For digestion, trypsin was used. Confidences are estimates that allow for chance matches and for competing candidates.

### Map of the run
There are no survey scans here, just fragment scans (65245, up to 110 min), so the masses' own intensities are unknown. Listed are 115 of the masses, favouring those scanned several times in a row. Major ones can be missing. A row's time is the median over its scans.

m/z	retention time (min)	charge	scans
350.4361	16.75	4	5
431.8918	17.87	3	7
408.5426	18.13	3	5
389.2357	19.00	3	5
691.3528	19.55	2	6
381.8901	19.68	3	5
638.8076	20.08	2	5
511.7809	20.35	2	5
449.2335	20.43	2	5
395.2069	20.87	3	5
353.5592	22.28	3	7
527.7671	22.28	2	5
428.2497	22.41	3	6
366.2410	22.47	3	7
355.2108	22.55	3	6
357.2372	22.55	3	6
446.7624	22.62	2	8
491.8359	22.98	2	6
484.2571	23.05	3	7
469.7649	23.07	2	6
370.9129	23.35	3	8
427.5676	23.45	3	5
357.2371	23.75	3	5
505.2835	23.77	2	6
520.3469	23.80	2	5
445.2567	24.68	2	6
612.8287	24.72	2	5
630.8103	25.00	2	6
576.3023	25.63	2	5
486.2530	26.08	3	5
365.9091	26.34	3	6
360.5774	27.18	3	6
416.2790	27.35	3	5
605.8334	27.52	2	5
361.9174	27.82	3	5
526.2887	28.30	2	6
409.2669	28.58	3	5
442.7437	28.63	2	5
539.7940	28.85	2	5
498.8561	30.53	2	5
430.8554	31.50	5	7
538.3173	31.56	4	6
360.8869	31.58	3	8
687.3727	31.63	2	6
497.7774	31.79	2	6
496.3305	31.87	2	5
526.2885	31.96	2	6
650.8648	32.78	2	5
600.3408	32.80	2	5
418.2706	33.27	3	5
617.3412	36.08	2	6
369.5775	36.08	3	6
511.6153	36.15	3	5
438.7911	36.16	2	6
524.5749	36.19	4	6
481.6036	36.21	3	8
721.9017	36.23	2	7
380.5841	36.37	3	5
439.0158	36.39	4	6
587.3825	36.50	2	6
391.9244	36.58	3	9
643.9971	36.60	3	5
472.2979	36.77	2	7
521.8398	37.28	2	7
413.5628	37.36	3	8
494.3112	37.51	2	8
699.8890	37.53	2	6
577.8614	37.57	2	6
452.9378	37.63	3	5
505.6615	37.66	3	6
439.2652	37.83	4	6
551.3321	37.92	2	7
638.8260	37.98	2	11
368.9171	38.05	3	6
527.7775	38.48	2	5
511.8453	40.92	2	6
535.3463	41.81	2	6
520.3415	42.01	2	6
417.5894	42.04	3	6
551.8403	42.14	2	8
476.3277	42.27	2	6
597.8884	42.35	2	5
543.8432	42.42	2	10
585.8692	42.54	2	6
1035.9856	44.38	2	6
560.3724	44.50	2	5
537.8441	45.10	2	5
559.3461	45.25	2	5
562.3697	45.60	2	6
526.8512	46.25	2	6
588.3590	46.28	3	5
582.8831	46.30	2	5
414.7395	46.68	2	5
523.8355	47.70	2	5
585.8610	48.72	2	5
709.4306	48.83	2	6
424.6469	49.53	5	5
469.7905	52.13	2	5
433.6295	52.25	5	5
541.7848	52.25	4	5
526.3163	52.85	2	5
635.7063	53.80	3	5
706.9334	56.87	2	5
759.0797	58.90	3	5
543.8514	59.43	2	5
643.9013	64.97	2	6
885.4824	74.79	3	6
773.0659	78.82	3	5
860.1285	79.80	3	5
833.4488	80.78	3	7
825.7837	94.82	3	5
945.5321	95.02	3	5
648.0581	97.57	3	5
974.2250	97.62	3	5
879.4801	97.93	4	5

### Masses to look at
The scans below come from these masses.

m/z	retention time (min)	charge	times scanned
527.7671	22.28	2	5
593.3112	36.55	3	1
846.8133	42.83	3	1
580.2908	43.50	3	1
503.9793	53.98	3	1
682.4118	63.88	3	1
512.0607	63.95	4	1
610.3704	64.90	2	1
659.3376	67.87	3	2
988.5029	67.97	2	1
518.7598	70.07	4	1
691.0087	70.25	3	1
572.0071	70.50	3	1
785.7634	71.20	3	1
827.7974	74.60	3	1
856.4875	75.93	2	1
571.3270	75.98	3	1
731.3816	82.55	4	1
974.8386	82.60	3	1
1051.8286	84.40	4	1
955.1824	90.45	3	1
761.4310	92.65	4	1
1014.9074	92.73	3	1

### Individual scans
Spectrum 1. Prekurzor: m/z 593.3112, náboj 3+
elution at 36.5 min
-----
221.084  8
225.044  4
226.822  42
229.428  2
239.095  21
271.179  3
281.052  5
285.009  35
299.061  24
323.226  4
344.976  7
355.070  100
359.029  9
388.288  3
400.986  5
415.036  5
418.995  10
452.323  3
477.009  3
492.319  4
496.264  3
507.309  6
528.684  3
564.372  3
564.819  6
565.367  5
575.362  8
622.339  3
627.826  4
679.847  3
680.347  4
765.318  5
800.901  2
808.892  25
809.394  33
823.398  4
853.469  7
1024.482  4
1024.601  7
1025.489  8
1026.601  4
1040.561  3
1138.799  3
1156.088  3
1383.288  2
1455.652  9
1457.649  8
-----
Peak assignments:
507.31 y6++
564.82 y7++
622.34 y8++
627.83 b6++
679.85 y9++
765.32 b4
Assignment: (+304.21)-DDDDGK(+304.21)VYSR
Match probability: 90%
Other contenders: none

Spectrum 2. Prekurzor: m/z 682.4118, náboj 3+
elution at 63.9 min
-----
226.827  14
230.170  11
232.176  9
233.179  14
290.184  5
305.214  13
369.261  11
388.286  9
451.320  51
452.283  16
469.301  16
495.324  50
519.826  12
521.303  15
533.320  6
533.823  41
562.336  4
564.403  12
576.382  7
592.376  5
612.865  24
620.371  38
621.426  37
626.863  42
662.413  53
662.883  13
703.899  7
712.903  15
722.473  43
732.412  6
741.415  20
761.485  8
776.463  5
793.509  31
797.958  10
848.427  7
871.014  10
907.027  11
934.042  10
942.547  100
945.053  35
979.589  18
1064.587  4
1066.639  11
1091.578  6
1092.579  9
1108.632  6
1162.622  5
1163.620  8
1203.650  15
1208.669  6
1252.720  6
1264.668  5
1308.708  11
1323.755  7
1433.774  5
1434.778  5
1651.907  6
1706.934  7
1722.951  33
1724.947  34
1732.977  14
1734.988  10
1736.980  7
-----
Peak assignments:
305.21 tag ion
369.26 b1++
451.32 y1
469.30 b3++
533.82 b4++
564.40 y2
621.43 y3
626.86 b5++
703.90 b7-H2O++
712.90 b7++
722.47 y4
732.41 b8-H2O++
741.42 b8++
793.51 y5
797.96 b9++
979.59 y6
1066.64 b4
1108.63 y7
1252.72 b5
1308.71 y9
1323.76 b6
Assignment: (+304.21)-K(+304.21)AEQ(+0.98)WATGLK(+304.21)
Match probability: 99%
Other contenders: none

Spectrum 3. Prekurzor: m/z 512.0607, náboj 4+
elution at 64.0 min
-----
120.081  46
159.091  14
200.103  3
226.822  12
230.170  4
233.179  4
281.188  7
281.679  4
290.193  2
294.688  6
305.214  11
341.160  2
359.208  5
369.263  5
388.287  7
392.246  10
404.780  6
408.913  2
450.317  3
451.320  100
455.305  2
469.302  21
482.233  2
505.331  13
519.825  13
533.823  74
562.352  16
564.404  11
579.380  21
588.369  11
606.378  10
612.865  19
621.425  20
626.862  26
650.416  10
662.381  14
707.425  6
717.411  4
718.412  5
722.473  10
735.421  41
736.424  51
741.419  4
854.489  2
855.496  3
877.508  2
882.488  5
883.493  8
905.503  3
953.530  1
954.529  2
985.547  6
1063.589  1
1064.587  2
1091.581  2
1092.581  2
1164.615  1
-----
Same neutral mass as scan 2, at another charge and at about the same time. Recurring here: scan 2's b3++, b4++, b5++, b8++, y1, y2, y3 and y4.
Peak assignments:
159.09 Imm-W
305.21 tag ion
369.26 b1++
404.78 b2++
451.32 y1
469.30 b3++
533.82 b4++
564.40 y2
621.43 y3
626.86 b5++
662.38 b6++
722.47 y4
741.42 b8++
Assignment: (+304.21)-K(+304.21)AEQ(+0.98)WATGLK(+304.21)
Match probability: 99%
Other contenders: none

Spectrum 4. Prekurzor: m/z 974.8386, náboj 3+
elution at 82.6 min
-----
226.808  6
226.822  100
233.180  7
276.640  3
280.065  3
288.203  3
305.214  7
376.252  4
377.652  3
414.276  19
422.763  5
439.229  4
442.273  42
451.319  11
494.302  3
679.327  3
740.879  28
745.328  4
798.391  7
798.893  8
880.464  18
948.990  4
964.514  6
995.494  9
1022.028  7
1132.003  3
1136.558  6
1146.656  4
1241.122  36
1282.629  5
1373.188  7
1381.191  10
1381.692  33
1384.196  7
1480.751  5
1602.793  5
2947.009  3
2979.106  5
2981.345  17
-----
Peak assignments:
305.21 tag ion
414.28 a1
439.23 y3
442.27 b1
740.88 y12++
798.39 y13++
798.89 y13++ iso1
880.46 y7
964.51 b14++
995.49 y8
1022.03 b15++
1241.12 y21++
1480.75 y12
Assignment: (+304.21)-HPLFVTNVDDTRLDDIAAWTYR
Match probability: 90%
Other contenders: none

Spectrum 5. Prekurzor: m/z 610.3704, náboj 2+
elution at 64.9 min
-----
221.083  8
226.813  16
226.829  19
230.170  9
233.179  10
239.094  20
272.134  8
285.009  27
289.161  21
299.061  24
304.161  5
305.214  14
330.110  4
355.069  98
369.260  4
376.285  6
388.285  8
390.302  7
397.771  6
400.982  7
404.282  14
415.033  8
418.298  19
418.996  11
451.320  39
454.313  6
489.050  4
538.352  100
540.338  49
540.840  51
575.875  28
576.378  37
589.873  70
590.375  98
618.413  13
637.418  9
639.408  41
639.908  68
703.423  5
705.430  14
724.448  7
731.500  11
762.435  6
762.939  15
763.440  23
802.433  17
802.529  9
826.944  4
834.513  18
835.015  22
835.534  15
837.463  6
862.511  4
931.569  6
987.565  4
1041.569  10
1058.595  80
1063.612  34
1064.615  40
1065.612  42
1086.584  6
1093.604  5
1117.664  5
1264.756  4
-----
Peak assignments:
272.13 y2-NH3
289.16 y2
305.21 tag ion
390.30 a1
418.30 b1
618.41 b3
731.50 b4
802.43 y7
802.53 b5
931.57 b6
Assignment: (+304.21)-IISLAENR
Match probability: 65%
Other contenders: none

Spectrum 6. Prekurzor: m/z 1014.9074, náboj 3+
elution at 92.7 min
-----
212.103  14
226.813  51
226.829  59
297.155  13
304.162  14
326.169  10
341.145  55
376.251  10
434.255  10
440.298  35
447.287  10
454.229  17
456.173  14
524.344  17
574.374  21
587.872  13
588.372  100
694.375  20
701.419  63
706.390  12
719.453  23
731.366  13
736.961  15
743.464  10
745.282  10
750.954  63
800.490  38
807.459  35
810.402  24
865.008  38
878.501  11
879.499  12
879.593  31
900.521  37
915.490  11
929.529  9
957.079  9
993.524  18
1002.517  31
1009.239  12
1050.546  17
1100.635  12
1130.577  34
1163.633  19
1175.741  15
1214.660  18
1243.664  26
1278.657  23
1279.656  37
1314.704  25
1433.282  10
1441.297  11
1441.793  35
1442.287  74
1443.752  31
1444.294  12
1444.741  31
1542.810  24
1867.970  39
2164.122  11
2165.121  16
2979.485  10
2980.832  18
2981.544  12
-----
Peak assignments:
297.16 int(PAQ)
304.16 y2
326.17 int(PEV)
376.25 b1
440.30 b3++
447.29 b2
454.23 int(QPEV)
524.34 b5++
588.37 b6++
701.42 b8++
731.37 y6
750.95 b9++
800.49 b10++
865.01 b11++
879.59 b3
900.52 b12++
915.49 y8
957.08 b13++
1002.52 y9
1009.24 precursor-NH3+++
1130.58 y10
1175.74 b6
1243.66 y11
1314.70 y12
1443.75 y13
1542.81 y14
1867.97 y17
2164.12 y20
2165.12 y20 iso1
Assignment: (+304.21)-AAK(+304.21)PAQPEVVEALQSALNALEER
Match probability: 99%
Other contenders: none

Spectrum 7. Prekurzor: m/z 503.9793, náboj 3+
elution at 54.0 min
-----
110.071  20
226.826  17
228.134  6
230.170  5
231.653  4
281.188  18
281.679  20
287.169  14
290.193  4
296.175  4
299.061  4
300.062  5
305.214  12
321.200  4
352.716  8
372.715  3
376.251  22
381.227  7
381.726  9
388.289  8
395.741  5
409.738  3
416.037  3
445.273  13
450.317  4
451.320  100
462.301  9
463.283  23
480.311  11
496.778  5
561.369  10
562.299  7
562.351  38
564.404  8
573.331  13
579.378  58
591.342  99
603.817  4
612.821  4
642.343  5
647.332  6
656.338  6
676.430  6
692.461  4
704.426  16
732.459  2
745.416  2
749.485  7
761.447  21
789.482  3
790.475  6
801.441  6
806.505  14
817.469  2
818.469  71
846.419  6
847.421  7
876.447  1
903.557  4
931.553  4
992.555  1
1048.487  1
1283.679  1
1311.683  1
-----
Peak assignments:
228.13 int(LGG)
281.68 y2-NH3++
290.19 y2++
305.21 tag ion
376.25 b1
445.27 b2-H2O
451.32 y1
463.28 b2
561.37 y2-H2O
562.35 y2-NH3
573.33 b3-H2O
579.38 y2
591.34 b3
676.43 a4
692.46 y3
704.43 b4
732.46 y4-NH3
749.49 y4
761.45 b5
789.48 y5-NH3
790.48 a6
801.44 b6-NH3
806.51 y5
818.47 b6
903.56 a7
931.55 b7
Assignment: (+304.21)-ASQLGGLQK(+304.21)
Match probability: 99%
Other contenders: none

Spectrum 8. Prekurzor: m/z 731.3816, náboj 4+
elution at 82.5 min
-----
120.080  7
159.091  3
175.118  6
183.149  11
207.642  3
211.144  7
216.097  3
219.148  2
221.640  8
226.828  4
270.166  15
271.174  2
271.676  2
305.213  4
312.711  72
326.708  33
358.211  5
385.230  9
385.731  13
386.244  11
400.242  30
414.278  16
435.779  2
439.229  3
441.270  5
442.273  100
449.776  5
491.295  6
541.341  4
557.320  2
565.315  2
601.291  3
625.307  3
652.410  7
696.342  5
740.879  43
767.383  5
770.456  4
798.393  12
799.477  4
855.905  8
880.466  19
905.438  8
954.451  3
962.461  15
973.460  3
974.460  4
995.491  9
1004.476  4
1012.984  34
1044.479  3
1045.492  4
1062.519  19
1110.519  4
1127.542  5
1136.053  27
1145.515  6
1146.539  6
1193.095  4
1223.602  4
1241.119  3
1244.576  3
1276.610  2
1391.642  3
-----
Same neutral mass as scan 4, in a different charge state and at about the same time. Recurring here: scan 4's b1, y3, y7, y8, y12++, y13++ and y21++.
Peak assignments:
120.08 Imm-F
159.09 Imm-W
175.12 y1
183.15 int(PL-CO)
211.14 int(PL)
216.10 int(TN)
221.64 b1++
270.17 b2++
305.21 tag ion
326.71 b3++
358.21 int(PLF)
400.24 b4++
414.28 a1
439.23 y3
442.27 b1
449.78 b5++
491.30 b6-H2O++
557.32 b7++
625.31 y4
652.41 b3
696.34 y5
740.88 y12++
767.38 y6
798.39 y13++
799.48 b4
855.91 y14++
880.47 y7
905.44 y15++
962.46 y16++
995.49 y8
1004.48 y17-NH3++
1012.98 y17++
1062.52 y18++
1110.52 y9
1127.54 y19-NH3++
1136.05 y19++
1223.60 y10
1241.12 y21++
Assignment: (+304.21)-HPLFVTNVDDTRLDDIAAWTYR
Match probability: 99%
Other contenders: none

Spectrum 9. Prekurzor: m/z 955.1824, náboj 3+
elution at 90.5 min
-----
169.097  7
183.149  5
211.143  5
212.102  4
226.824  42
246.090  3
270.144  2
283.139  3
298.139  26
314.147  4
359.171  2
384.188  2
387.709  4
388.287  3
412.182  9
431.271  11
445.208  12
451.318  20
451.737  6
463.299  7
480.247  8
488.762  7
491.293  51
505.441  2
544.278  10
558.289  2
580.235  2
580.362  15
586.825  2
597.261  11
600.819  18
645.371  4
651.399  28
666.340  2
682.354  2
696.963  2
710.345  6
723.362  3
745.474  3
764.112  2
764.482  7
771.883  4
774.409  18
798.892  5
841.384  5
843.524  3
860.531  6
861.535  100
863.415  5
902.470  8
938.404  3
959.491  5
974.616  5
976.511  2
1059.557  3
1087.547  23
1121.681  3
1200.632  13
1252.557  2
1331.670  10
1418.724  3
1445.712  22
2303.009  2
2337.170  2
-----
Peak assignments:
169.10 int(PA)
183.15 int(IP-CO)
211.14 int(IP)
212.10 int(NP)
246.09 int(MN)
283.14 int(NPA)
298.14 int(PAE)
314.15 int(QGQ)
359.17 int(IMN)
412.18 int(PGEQ)
431.27 y5++
445.21 int(PAEF)
451.32 y1
463.30 a1
491.29 b1
558.29 int(PAEFI)
580.36 y2
597.26 int(PGEQGQ)
645.37 b3
651.40 y3
764.48 y4
774.41 b4
843.52 y5-H2O
861.54 y5
902.47 b5
959.49 b6
974.62 y6
1059.56 a7
1087.55 b7
1121.68 y7
1200.63 b8
1331.67 b9
1445.71 b10
Assignment: (+304.21)-WPGEQGQIMNPAEFIPLAEK(+304.21)
Match probability: 99%
Other contenders: none

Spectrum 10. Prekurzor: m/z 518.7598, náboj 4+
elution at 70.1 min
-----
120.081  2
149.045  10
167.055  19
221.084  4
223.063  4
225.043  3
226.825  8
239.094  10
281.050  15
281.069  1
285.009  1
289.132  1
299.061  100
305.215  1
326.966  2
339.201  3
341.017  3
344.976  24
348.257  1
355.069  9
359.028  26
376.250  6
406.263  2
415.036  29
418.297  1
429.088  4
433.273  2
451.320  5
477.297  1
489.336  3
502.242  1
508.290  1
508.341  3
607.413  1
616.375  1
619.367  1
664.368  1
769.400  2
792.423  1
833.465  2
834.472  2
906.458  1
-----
Peak assignments:
120.08 Imm-F
305.22 tag ion
348.26 a1
376.25 b1
489.34 b2
508.29 y4
769.40 y6
906.46 b5
Assignment: (+304.21)-ALQEC(+57.02)MQHNFSVFR with an M+1 precursor
Match probability: 75%
Other contenders: none

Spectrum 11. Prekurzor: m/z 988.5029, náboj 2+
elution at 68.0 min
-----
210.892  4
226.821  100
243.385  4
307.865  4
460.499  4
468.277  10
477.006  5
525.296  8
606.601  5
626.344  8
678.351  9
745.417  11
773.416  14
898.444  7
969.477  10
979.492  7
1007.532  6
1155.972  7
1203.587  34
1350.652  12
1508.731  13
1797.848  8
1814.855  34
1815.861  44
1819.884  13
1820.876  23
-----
Peak assignments:
468.28 b1
525.30 b2
626.34 b3
678.35 y6
745.42 a4
773.42 b4
898.44 y8
969.48 y9
979.49 precursor-H2O++
1007.53 b6
1203.59 y11
1350.65 y12
1508.73 y14
Assignment: (+304.21)-YGTFPHAGYGLGFER
Match probability: 99%
Other contenders: none

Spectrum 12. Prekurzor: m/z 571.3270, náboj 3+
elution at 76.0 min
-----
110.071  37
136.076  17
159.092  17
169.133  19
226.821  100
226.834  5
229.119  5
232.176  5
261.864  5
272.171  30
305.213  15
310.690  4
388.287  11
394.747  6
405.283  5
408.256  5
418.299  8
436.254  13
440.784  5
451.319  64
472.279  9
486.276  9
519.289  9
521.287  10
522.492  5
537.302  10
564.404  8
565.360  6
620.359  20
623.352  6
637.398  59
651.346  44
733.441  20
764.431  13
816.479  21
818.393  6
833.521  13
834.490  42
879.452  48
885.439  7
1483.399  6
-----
Peak assignments:
159.09 Imm-W
229.12 int(ID)
305.21 tag ion
310.69 y2-NH3++
408.26 a1
436.25 b1
451.32 y1
519.29 b2-H2O
537.30 b2
623.35 a3
637.40 y2
651.35 b3
764.43 b4
833.52 y4
879.45 b5
Assignment: (+304.21)-MTNIDPVWK(+304.21)
Match probability: 99%
Other contenders: none

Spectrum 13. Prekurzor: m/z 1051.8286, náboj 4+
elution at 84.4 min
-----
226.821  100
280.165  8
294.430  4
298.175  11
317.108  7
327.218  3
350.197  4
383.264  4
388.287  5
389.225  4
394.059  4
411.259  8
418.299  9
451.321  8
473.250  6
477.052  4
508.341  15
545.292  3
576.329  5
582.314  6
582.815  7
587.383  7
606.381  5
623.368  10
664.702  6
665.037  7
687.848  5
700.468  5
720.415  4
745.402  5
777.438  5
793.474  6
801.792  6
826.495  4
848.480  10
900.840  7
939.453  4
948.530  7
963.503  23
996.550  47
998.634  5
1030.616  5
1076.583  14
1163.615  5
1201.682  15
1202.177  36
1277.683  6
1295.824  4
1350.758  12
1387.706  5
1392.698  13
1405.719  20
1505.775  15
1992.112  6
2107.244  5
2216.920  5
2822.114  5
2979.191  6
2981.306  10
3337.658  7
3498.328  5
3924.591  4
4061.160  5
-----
Peak assignments:
280.17 int(LPS-H2O)
298.18 int(LPS)
317.11 int(SGGD)
411.26 int(LPSL)
418.30 b1
451.32 y1
508.34 y2
545.29 y9-H2O++
582.82 y10++
587.38 int(PGK(+304.21))
606.38 b3
623.37 y3
664.70 y16+++
665.04 y16+++ iso1
700.47 int(LPGK(+304.21))
720.42 b4
777.44 b5
793.47 y5
848.48 b6
963.50 b7
996.55 y16++
1076.58 b8
1163.62 b9
1201.68 y20++
1202.18 y20++ iso1
1277.68 b11
1387.71 y13-H2O
1392.70 b12
1405.72 y13
1505.78 b13
1992.11 y16
Assignment: (+304.21)-LSTNGADLSGGDLPSLPSILPGK(+304.21)PGSGGAGEAVDGK(+304.21)
Match probability: 99%
Other contenders: none

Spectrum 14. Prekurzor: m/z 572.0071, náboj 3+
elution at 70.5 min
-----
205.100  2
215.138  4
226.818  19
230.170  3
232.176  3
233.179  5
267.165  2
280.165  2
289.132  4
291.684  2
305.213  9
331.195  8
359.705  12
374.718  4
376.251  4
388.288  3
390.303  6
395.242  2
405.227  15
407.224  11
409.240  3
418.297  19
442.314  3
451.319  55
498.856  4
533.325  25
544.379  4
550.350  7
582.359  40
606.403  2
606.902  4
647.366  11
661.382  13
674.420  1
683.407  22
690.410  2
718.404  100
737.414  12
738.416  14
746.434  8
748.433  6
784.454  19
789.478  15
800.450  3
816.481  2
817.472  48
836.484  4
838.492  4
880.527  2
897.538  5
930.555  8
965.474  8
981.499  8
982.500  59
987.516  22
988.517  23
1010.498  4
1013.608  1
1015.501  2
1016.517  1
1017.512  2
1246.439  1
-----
Peak assignments:
215.14 int(LT)
291.68 y2++
305.21 tag ion
390.30 a1
418.30 b1
451.32 y1
533.33 b2
582.36 y2
661.38 b3
683.41 y3
690.41 a4
718.40 b4
784.45 y4
789.48 a5
800.45 b5-NH3
817.47 b5
897.54 y5
930.56 b6
Assignment: (+304.21)-IDQGVLTTMK(+304.21)
Match probability: 99%
Other contenders: none

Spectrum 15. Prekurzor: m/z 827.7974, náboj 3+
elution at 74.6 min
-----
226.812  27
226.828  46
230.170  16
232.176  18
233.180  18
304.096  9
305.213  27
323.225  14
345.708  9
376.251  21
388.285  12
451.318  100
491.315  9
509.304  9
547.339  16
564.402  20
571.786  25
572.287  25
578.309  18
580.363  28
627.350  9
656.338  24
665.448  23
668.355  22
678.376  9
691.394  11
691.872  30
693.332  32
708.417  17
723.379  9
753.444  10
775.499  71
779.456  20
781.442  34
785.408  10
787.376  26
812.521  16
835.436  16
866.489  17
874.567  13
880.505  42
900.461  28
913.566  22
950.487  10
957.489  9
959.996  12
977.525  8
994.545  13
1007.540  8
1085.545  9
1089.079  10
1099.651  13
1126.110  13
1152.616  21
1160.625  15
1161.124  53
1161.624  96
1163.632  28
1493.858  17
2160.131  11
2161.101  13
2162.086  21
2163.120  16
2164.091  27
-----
Peak assignments:
305.21 tag ion
376.25 b1
451.32 y1
564.40 y2
578.31 b3
627.35 b6++
665.45 y3
691.87 b7++
693.33 b4
812.52 y4
835.44 b9++
900.46 b10-NH3++
913.57 y5
950.49 b11-H2O++
1099.65 y6
Assignment: (+304.21)-ASDDQK(+304.21)EWTFTLK(+304.21)
Match probability: 99%
Other contenders: none

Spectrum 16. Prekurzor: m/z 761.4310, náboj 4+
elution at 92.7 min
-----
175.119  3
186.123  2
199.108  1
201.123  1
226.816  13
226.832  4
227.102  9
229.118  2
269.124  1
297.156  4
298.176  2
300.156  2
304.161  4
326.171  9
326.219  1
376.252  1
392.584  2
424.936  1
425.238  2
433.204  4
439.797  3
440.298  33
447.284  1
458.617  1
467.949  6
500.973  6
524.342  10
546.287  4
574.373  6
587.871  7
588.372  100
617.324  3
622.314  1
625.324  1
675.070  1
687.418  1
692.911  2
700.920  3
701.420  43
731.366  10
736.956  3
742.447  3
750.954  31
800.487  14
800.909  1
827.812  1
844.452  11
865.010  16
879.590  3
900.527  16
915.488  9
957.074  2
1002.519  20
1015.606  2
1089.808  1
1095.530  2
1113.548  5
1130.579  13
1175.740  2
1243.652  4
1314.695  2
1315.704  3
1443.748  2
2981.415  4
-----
Same neutral mass as scan 6, at another charge and at about the same time. Shared peaks include that scan's y2, y6, y8, y9, y10, y11, y12 and y13.
Peak assignments:
175.12 y1
199.11 int(PE-CO)
201.12 int(EV-CO)
227.10 int(PE)
229.12 int(EV)
297.16 int(PAQ)
300.16 int(VEA)
304.16 y2
326.17 int(PEV)
376.25 b1
425.24 int(PEVV)
433.20 y3
440.30 b3++
447.28 b2
524.34 b5++
546.29 y4
588.37 b6++
617.32 y5
622.31 int(PAQPEV)
692.91 b8-NH3++
701.42 b8++
731.37 y6
742.45 b9-NH3++
750.95 b9++
800.49 b10++
844.45 y7
865.01 b11++
879.59 b3
900.53 b12++
915.49 y8
957.07 b13++
1002.52 y9
1113.55 y10-NH3
1130.58 y10
1175.74 b6
1243.65 y11
1314.70 y12
1315.70 y12 iso1
1443.75 y13
Assignment: (+304.21)-AAK(+304.21)PAQPEVVEALQSALNALEER
Match probability: 99%
Other contenders: none

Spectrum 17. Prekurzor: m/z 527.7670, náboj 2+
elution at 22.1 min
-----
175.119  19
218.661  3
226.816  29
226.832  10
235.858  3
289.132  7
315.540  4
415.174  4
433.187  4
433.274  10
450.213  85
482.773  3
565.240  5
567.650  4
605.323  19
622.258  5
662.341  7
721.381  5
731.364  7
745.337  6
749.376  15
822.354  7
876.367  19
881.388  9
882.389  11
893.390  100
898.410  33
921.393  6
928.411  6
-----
Peak assignments:
175.12 y1
289.13 y2-NH3
433.19 y4-NH3
433.27 b1
450.21 y4
565.24 y5
605.32 b3
622.26 y6
662.34 b4
721.38 a5
731.36 b5-H2O
749.38 b5
Assignment: (+304.21)-QGDGSMR
Match probability: 99%
Other contenders: none

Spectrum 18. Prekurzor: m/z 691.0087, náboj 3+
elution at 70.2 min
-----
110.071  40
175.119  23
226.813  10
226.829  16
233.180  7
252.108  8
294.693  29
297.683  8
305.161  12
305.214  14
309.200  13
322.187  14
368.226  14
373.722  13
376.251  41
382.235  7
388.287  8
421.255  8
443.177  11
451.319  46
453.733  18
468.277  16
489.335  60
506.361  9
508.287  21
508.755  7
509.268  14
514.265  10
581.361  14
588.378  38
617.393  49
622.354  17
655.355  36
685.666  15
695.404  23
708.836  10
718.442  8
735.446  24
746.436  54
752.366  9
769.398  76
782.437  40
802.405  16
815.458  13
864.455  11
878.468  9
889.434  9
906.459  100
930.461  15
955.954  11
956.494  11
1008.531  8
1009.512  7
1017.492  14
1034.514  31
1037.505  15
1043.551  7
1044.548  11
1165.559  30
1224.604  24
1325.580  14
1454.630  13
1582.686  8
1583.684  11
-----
Peak assignments:
110.07 Imm-H
175.12 y1
252.11 int(HN)
305.16 y2-NH3
305.21 tag ion
322.19 y2
376.25 b1
421.26 y3
453.73 y7++
489.34 b2
508.29 y4
508.76 y8-H2O++
617.39 b3
655.36 y5
708.84 b9++
718.44 a4
746.44 b4
752.37 y6-NH3
769.40 y6
878.47 a5
889.43 b5-NH3
906.46 b5
1009.51 a6
1017.49 y8-NH3
1034.51 y8
1037.51 b6
1165.56 b7
1325.58 y10
1454.63 y11
1582.69 y12
1583.68 y12 iso1
Assignment: (+304.21)-ALQEC(+57.02)MQHNFSVFR
Match probability: 99%
Other contenders: none
Another precursor seems to contribute: (+304.21)-YLNSPETDIFHK(+304.21) (3+), giving y1 451.32, b2 581.36, y2 588.38, b3 695.40, y3 735.45, b4 782.44, b6 1008.53, b8 1224.60

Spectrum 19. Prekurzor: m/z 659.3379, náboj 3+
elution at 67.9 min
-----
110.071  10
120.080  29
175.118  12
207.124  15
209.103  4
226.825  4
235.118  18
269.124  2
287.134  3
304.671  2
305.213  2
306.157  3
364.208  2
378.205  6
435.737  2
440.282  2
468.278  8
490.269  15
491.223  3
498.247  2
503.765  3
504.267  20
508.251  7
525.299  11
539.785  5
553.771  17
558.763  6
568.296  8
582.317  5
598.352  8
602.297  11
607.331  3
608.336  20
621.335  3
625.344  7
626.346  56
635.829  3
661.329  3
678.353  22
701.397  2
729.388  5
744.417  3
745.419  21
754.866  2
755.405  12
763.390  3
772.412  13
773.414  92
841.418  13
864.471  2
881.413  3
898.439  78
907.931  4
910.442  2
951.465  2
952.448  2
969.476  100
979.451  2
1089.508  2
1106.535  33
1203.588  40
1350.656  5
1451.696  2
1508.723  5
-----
The same neutral mass as scan 11, in a different charge state and at about the same time. Recurring here: that scan's b3, b4, y6, y8, y9, y11, y12 and y14.
Peak assignments:
110.07 Imm-H
120.08 Imm-F
175.12 y1
207.12 int(PH-CO)
209.10 int(HA)
235.12 int(PH)
287.13 y2-NH3
305.21 tag ion
306.16 int(PHA)
440.28 a1
468.28 b1
491.22 y4-NH3
504.27 b6++
508.25 y4
525.30 b2
539.79 b7++
553.77 y10++
568.30 b8++
598.35 a3
602.30 y11++
608.34 b3-H2O
621.34 y5
626.35 b3
661.33 y6-NH3
678.35 y6
745.42 a4
754.87 y14++
755.41 b4-H2O
763.39 b12++
773.41 b4
841.42 y7
881.41 y8-NH3
898.44 y8
951.47 y9-H2O
952.45 y9-NH3
969.48 y9
1089.51 y10-NH3
1106.54 y10
1203.59 y11
1350.66 y12
1451.70 y13
1508.72 y14
Assignment: (+304.21)-YGTFPHAGYGLGFER
Match probability: 99%
Other contenders: none

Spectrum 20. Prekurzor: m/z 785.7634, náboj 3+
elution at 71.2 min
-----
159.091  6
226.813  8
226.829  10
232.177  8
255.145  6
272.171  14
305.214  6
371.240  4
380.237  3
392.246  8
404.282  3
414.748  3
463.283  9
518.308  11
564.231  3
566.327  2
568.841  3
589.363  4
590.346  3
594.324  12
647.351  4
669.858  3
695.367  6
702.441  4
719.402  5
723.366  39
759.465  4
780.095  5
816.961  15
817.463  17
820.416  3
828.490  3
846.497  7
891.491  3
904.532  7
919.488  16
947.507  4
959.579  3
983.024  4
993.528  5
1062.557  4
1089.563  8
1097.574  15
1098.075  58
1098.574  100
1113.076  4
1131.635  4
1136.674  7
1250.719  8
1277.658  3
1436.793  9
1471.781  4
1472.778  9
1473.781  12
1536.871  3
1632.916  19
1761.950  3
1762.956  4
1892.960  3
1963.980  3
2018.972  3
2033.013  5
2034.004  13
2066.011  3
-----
Peak assignments:
159.09 Imm-W
255.15 y2-NH3
272.17 y2
305.21 tag ion
371.24 y3
392.25 b1
463.28 b2
518.31 y4
566.33 a3
568.84 y7++
594.32 b3
647.35 y5
695.37 a4
723.37 b4
780.10 precursor-NH3+++
816.96 y11++
817.46 y11++ iso1
820.42 b5
891.49 a6
919.49 b6
1136.67 y7
1250.72 y8
1436.79 y9
1632.92 y11
1761.95 y12
1762.96 y12 iso1
Assignment: (+304.21)-SAMEPVWNGK(+304.21)EFVPR
Match probability: 99%
Other contenders: none

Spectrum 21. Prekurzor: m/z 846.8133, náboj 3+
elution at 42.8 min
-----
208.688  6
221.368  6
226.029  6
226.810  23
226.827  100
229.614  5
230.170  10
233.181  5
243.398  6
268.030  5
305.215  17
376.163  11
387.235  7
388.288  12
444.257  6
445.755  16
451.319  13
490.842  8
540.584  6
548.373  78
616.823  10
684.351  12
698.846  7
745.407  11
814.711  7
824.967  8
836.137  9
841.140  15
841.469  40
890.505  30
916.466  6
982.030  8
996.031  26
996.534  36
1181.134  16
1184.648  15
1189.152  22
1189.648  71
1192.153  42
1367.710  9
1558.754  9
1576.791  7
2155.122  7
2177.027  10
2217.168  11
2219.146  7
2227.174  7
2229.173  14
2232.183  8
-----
Peak assignments:
305.22 tag ion
445.76 b5++
451.32 y1
490.84 y3++
548.37 y2
616.82 b8++
824.97 y8++
841.14 precursor-NH3+++
841.47 precursor-NH3+++ iso1
890.51 b5
996.03 b11++
996.53 b11++ iso1
1558.75 b10
Assignment: (+304.21)-RVTNDNNNYYK(+304.21)PK(+304.21)
Match probability: 90%
Other contenders: none

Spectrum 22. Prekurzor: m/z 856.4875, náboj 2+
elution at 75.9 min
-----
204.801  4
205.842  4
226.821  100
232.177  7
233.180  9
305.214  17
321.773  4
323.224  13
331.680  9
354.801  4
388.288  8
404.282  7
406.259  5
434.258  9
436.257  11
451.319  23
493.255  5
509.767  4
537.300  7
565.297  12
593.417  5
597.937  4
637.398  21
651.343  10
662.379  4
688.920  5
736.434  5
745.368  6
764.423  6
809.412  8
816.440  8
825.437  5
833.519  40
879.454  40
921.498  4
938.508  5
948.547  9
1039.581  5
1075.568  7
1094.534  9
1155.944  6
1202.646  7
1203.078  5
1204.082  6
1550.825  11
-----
Same neutral mass as scan 12, at another charge and at about the same time. Shared peaks include scan 12's b1, b2, b3, b4, b5, y1, y2 and y4.
Peak assignments:
305.21 tag ion
436.26 b1
451.32 y1
537.30 b2
637.40 y2
651.34 b3
736.43 a4
764.42 b4
833.52 y4
879.45 b5
948.55 y5
1075.57 b7
Assignment: (+304.21)-MTNIDPVWK(+304.21)
Match probability: 99%
Other contenders: none

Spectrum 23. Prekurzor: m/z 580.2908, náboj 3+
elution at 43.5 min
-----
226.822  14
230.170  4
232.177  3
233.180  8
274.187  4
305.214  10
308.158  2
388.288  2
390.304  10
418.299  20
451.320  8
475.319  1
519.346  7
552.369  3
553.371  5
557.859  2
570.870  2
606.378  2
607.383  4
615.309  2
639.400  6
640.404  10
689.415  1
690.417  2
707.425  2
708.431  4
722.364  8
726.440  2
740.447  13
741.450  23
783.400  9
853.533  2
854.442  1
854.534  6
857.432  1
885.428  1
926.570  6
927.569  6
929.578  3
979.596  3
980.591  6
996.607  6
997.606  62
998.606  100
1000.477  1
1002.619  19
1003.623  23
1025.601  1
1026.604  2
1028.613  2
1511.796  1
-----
Peak assignments:
274.19 y2
305.21 tag ion
308.16 y5++
615.31 y5
722.36 b5
783.40 y7
854.44 y8
857.43 a6
885.43 b6
1000.48 y9-NH3
Assignment: (+304.21)-SADSGYAPAPEDVR
Match probability: 90%
Other contenders: none

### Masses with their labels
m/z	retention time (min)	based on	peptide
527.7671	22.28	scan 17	(+304.21)-QGDGSMR
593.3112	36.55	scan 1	(+304.21)-DDDDGK(+304.21)VYSR
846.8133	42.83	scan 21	(+304.21)-RVTNDNNNYYK(+304.21)PK(+304.21)
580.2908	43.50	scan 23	(+304.21)-SADSGYAPAPEDVR
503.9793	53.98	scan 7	(+304.21)-ASQLGGLQK(+304.21)
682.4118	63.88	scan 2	(+304.21)-K(+304.21)AEQ(+0.98)WATGLK(+304.21)
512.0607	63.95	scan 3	(+304.21)-K(+304.21)AEQ(+0.98)WATGLK(+304.21)
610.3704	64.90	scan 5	(+304.21)-IISLAENR (uncertain)
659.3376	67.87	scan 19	(+304.21)-YGTFPHAGYGLGFER
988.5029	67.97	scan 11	(+304.21)-YGTFPHAGYGLGFER
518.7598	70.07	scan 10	(+304.21)-ALQEC(+57.02)MQHNFSVFR with an M+1 precursor (uncertain)
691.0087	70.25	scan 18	(+304.21)-ALQEC(+57.02)MQHNFSVFR
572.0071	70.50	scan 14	(+304.21)-IDQGVLTTMK(+304.21)
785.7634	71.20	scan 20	(+304.21)-SAMEPVWNGK(+304.21)EFVPR
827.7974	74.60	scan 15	(+304.21)-ASDDQK(+304.21)EWTFTLK(+304.21)
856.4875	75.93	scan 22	(+304.21)-MTNIDPVWK(+304.21)
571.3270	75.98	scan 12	(+304.21)-MTNIDPVWK(+304.21)
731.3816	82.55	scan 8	(+304.21)-HPLFVTNVDDTRLDDIAAWTYR
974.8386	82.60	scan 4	(+304.21)-HPLFVTNVDDTRLDDIAAWTYR
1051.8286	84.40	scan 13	(+304.21)-LSTNGADLSGGDLPSLPSILPGK(+304.21)PGSGGAGEAVDGK(+304.21)
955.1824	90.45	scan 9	(+304.21)-WPGEQGQIMNPAEFIPLAEK(+304.21)
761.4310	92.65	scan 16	(+304.21)-AAK(+304.21)PAQPEVVEALQSALNALEER
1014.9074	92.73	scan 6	(+304.21)-AAK(+304.21)PAQPEVVEALQSALNALEER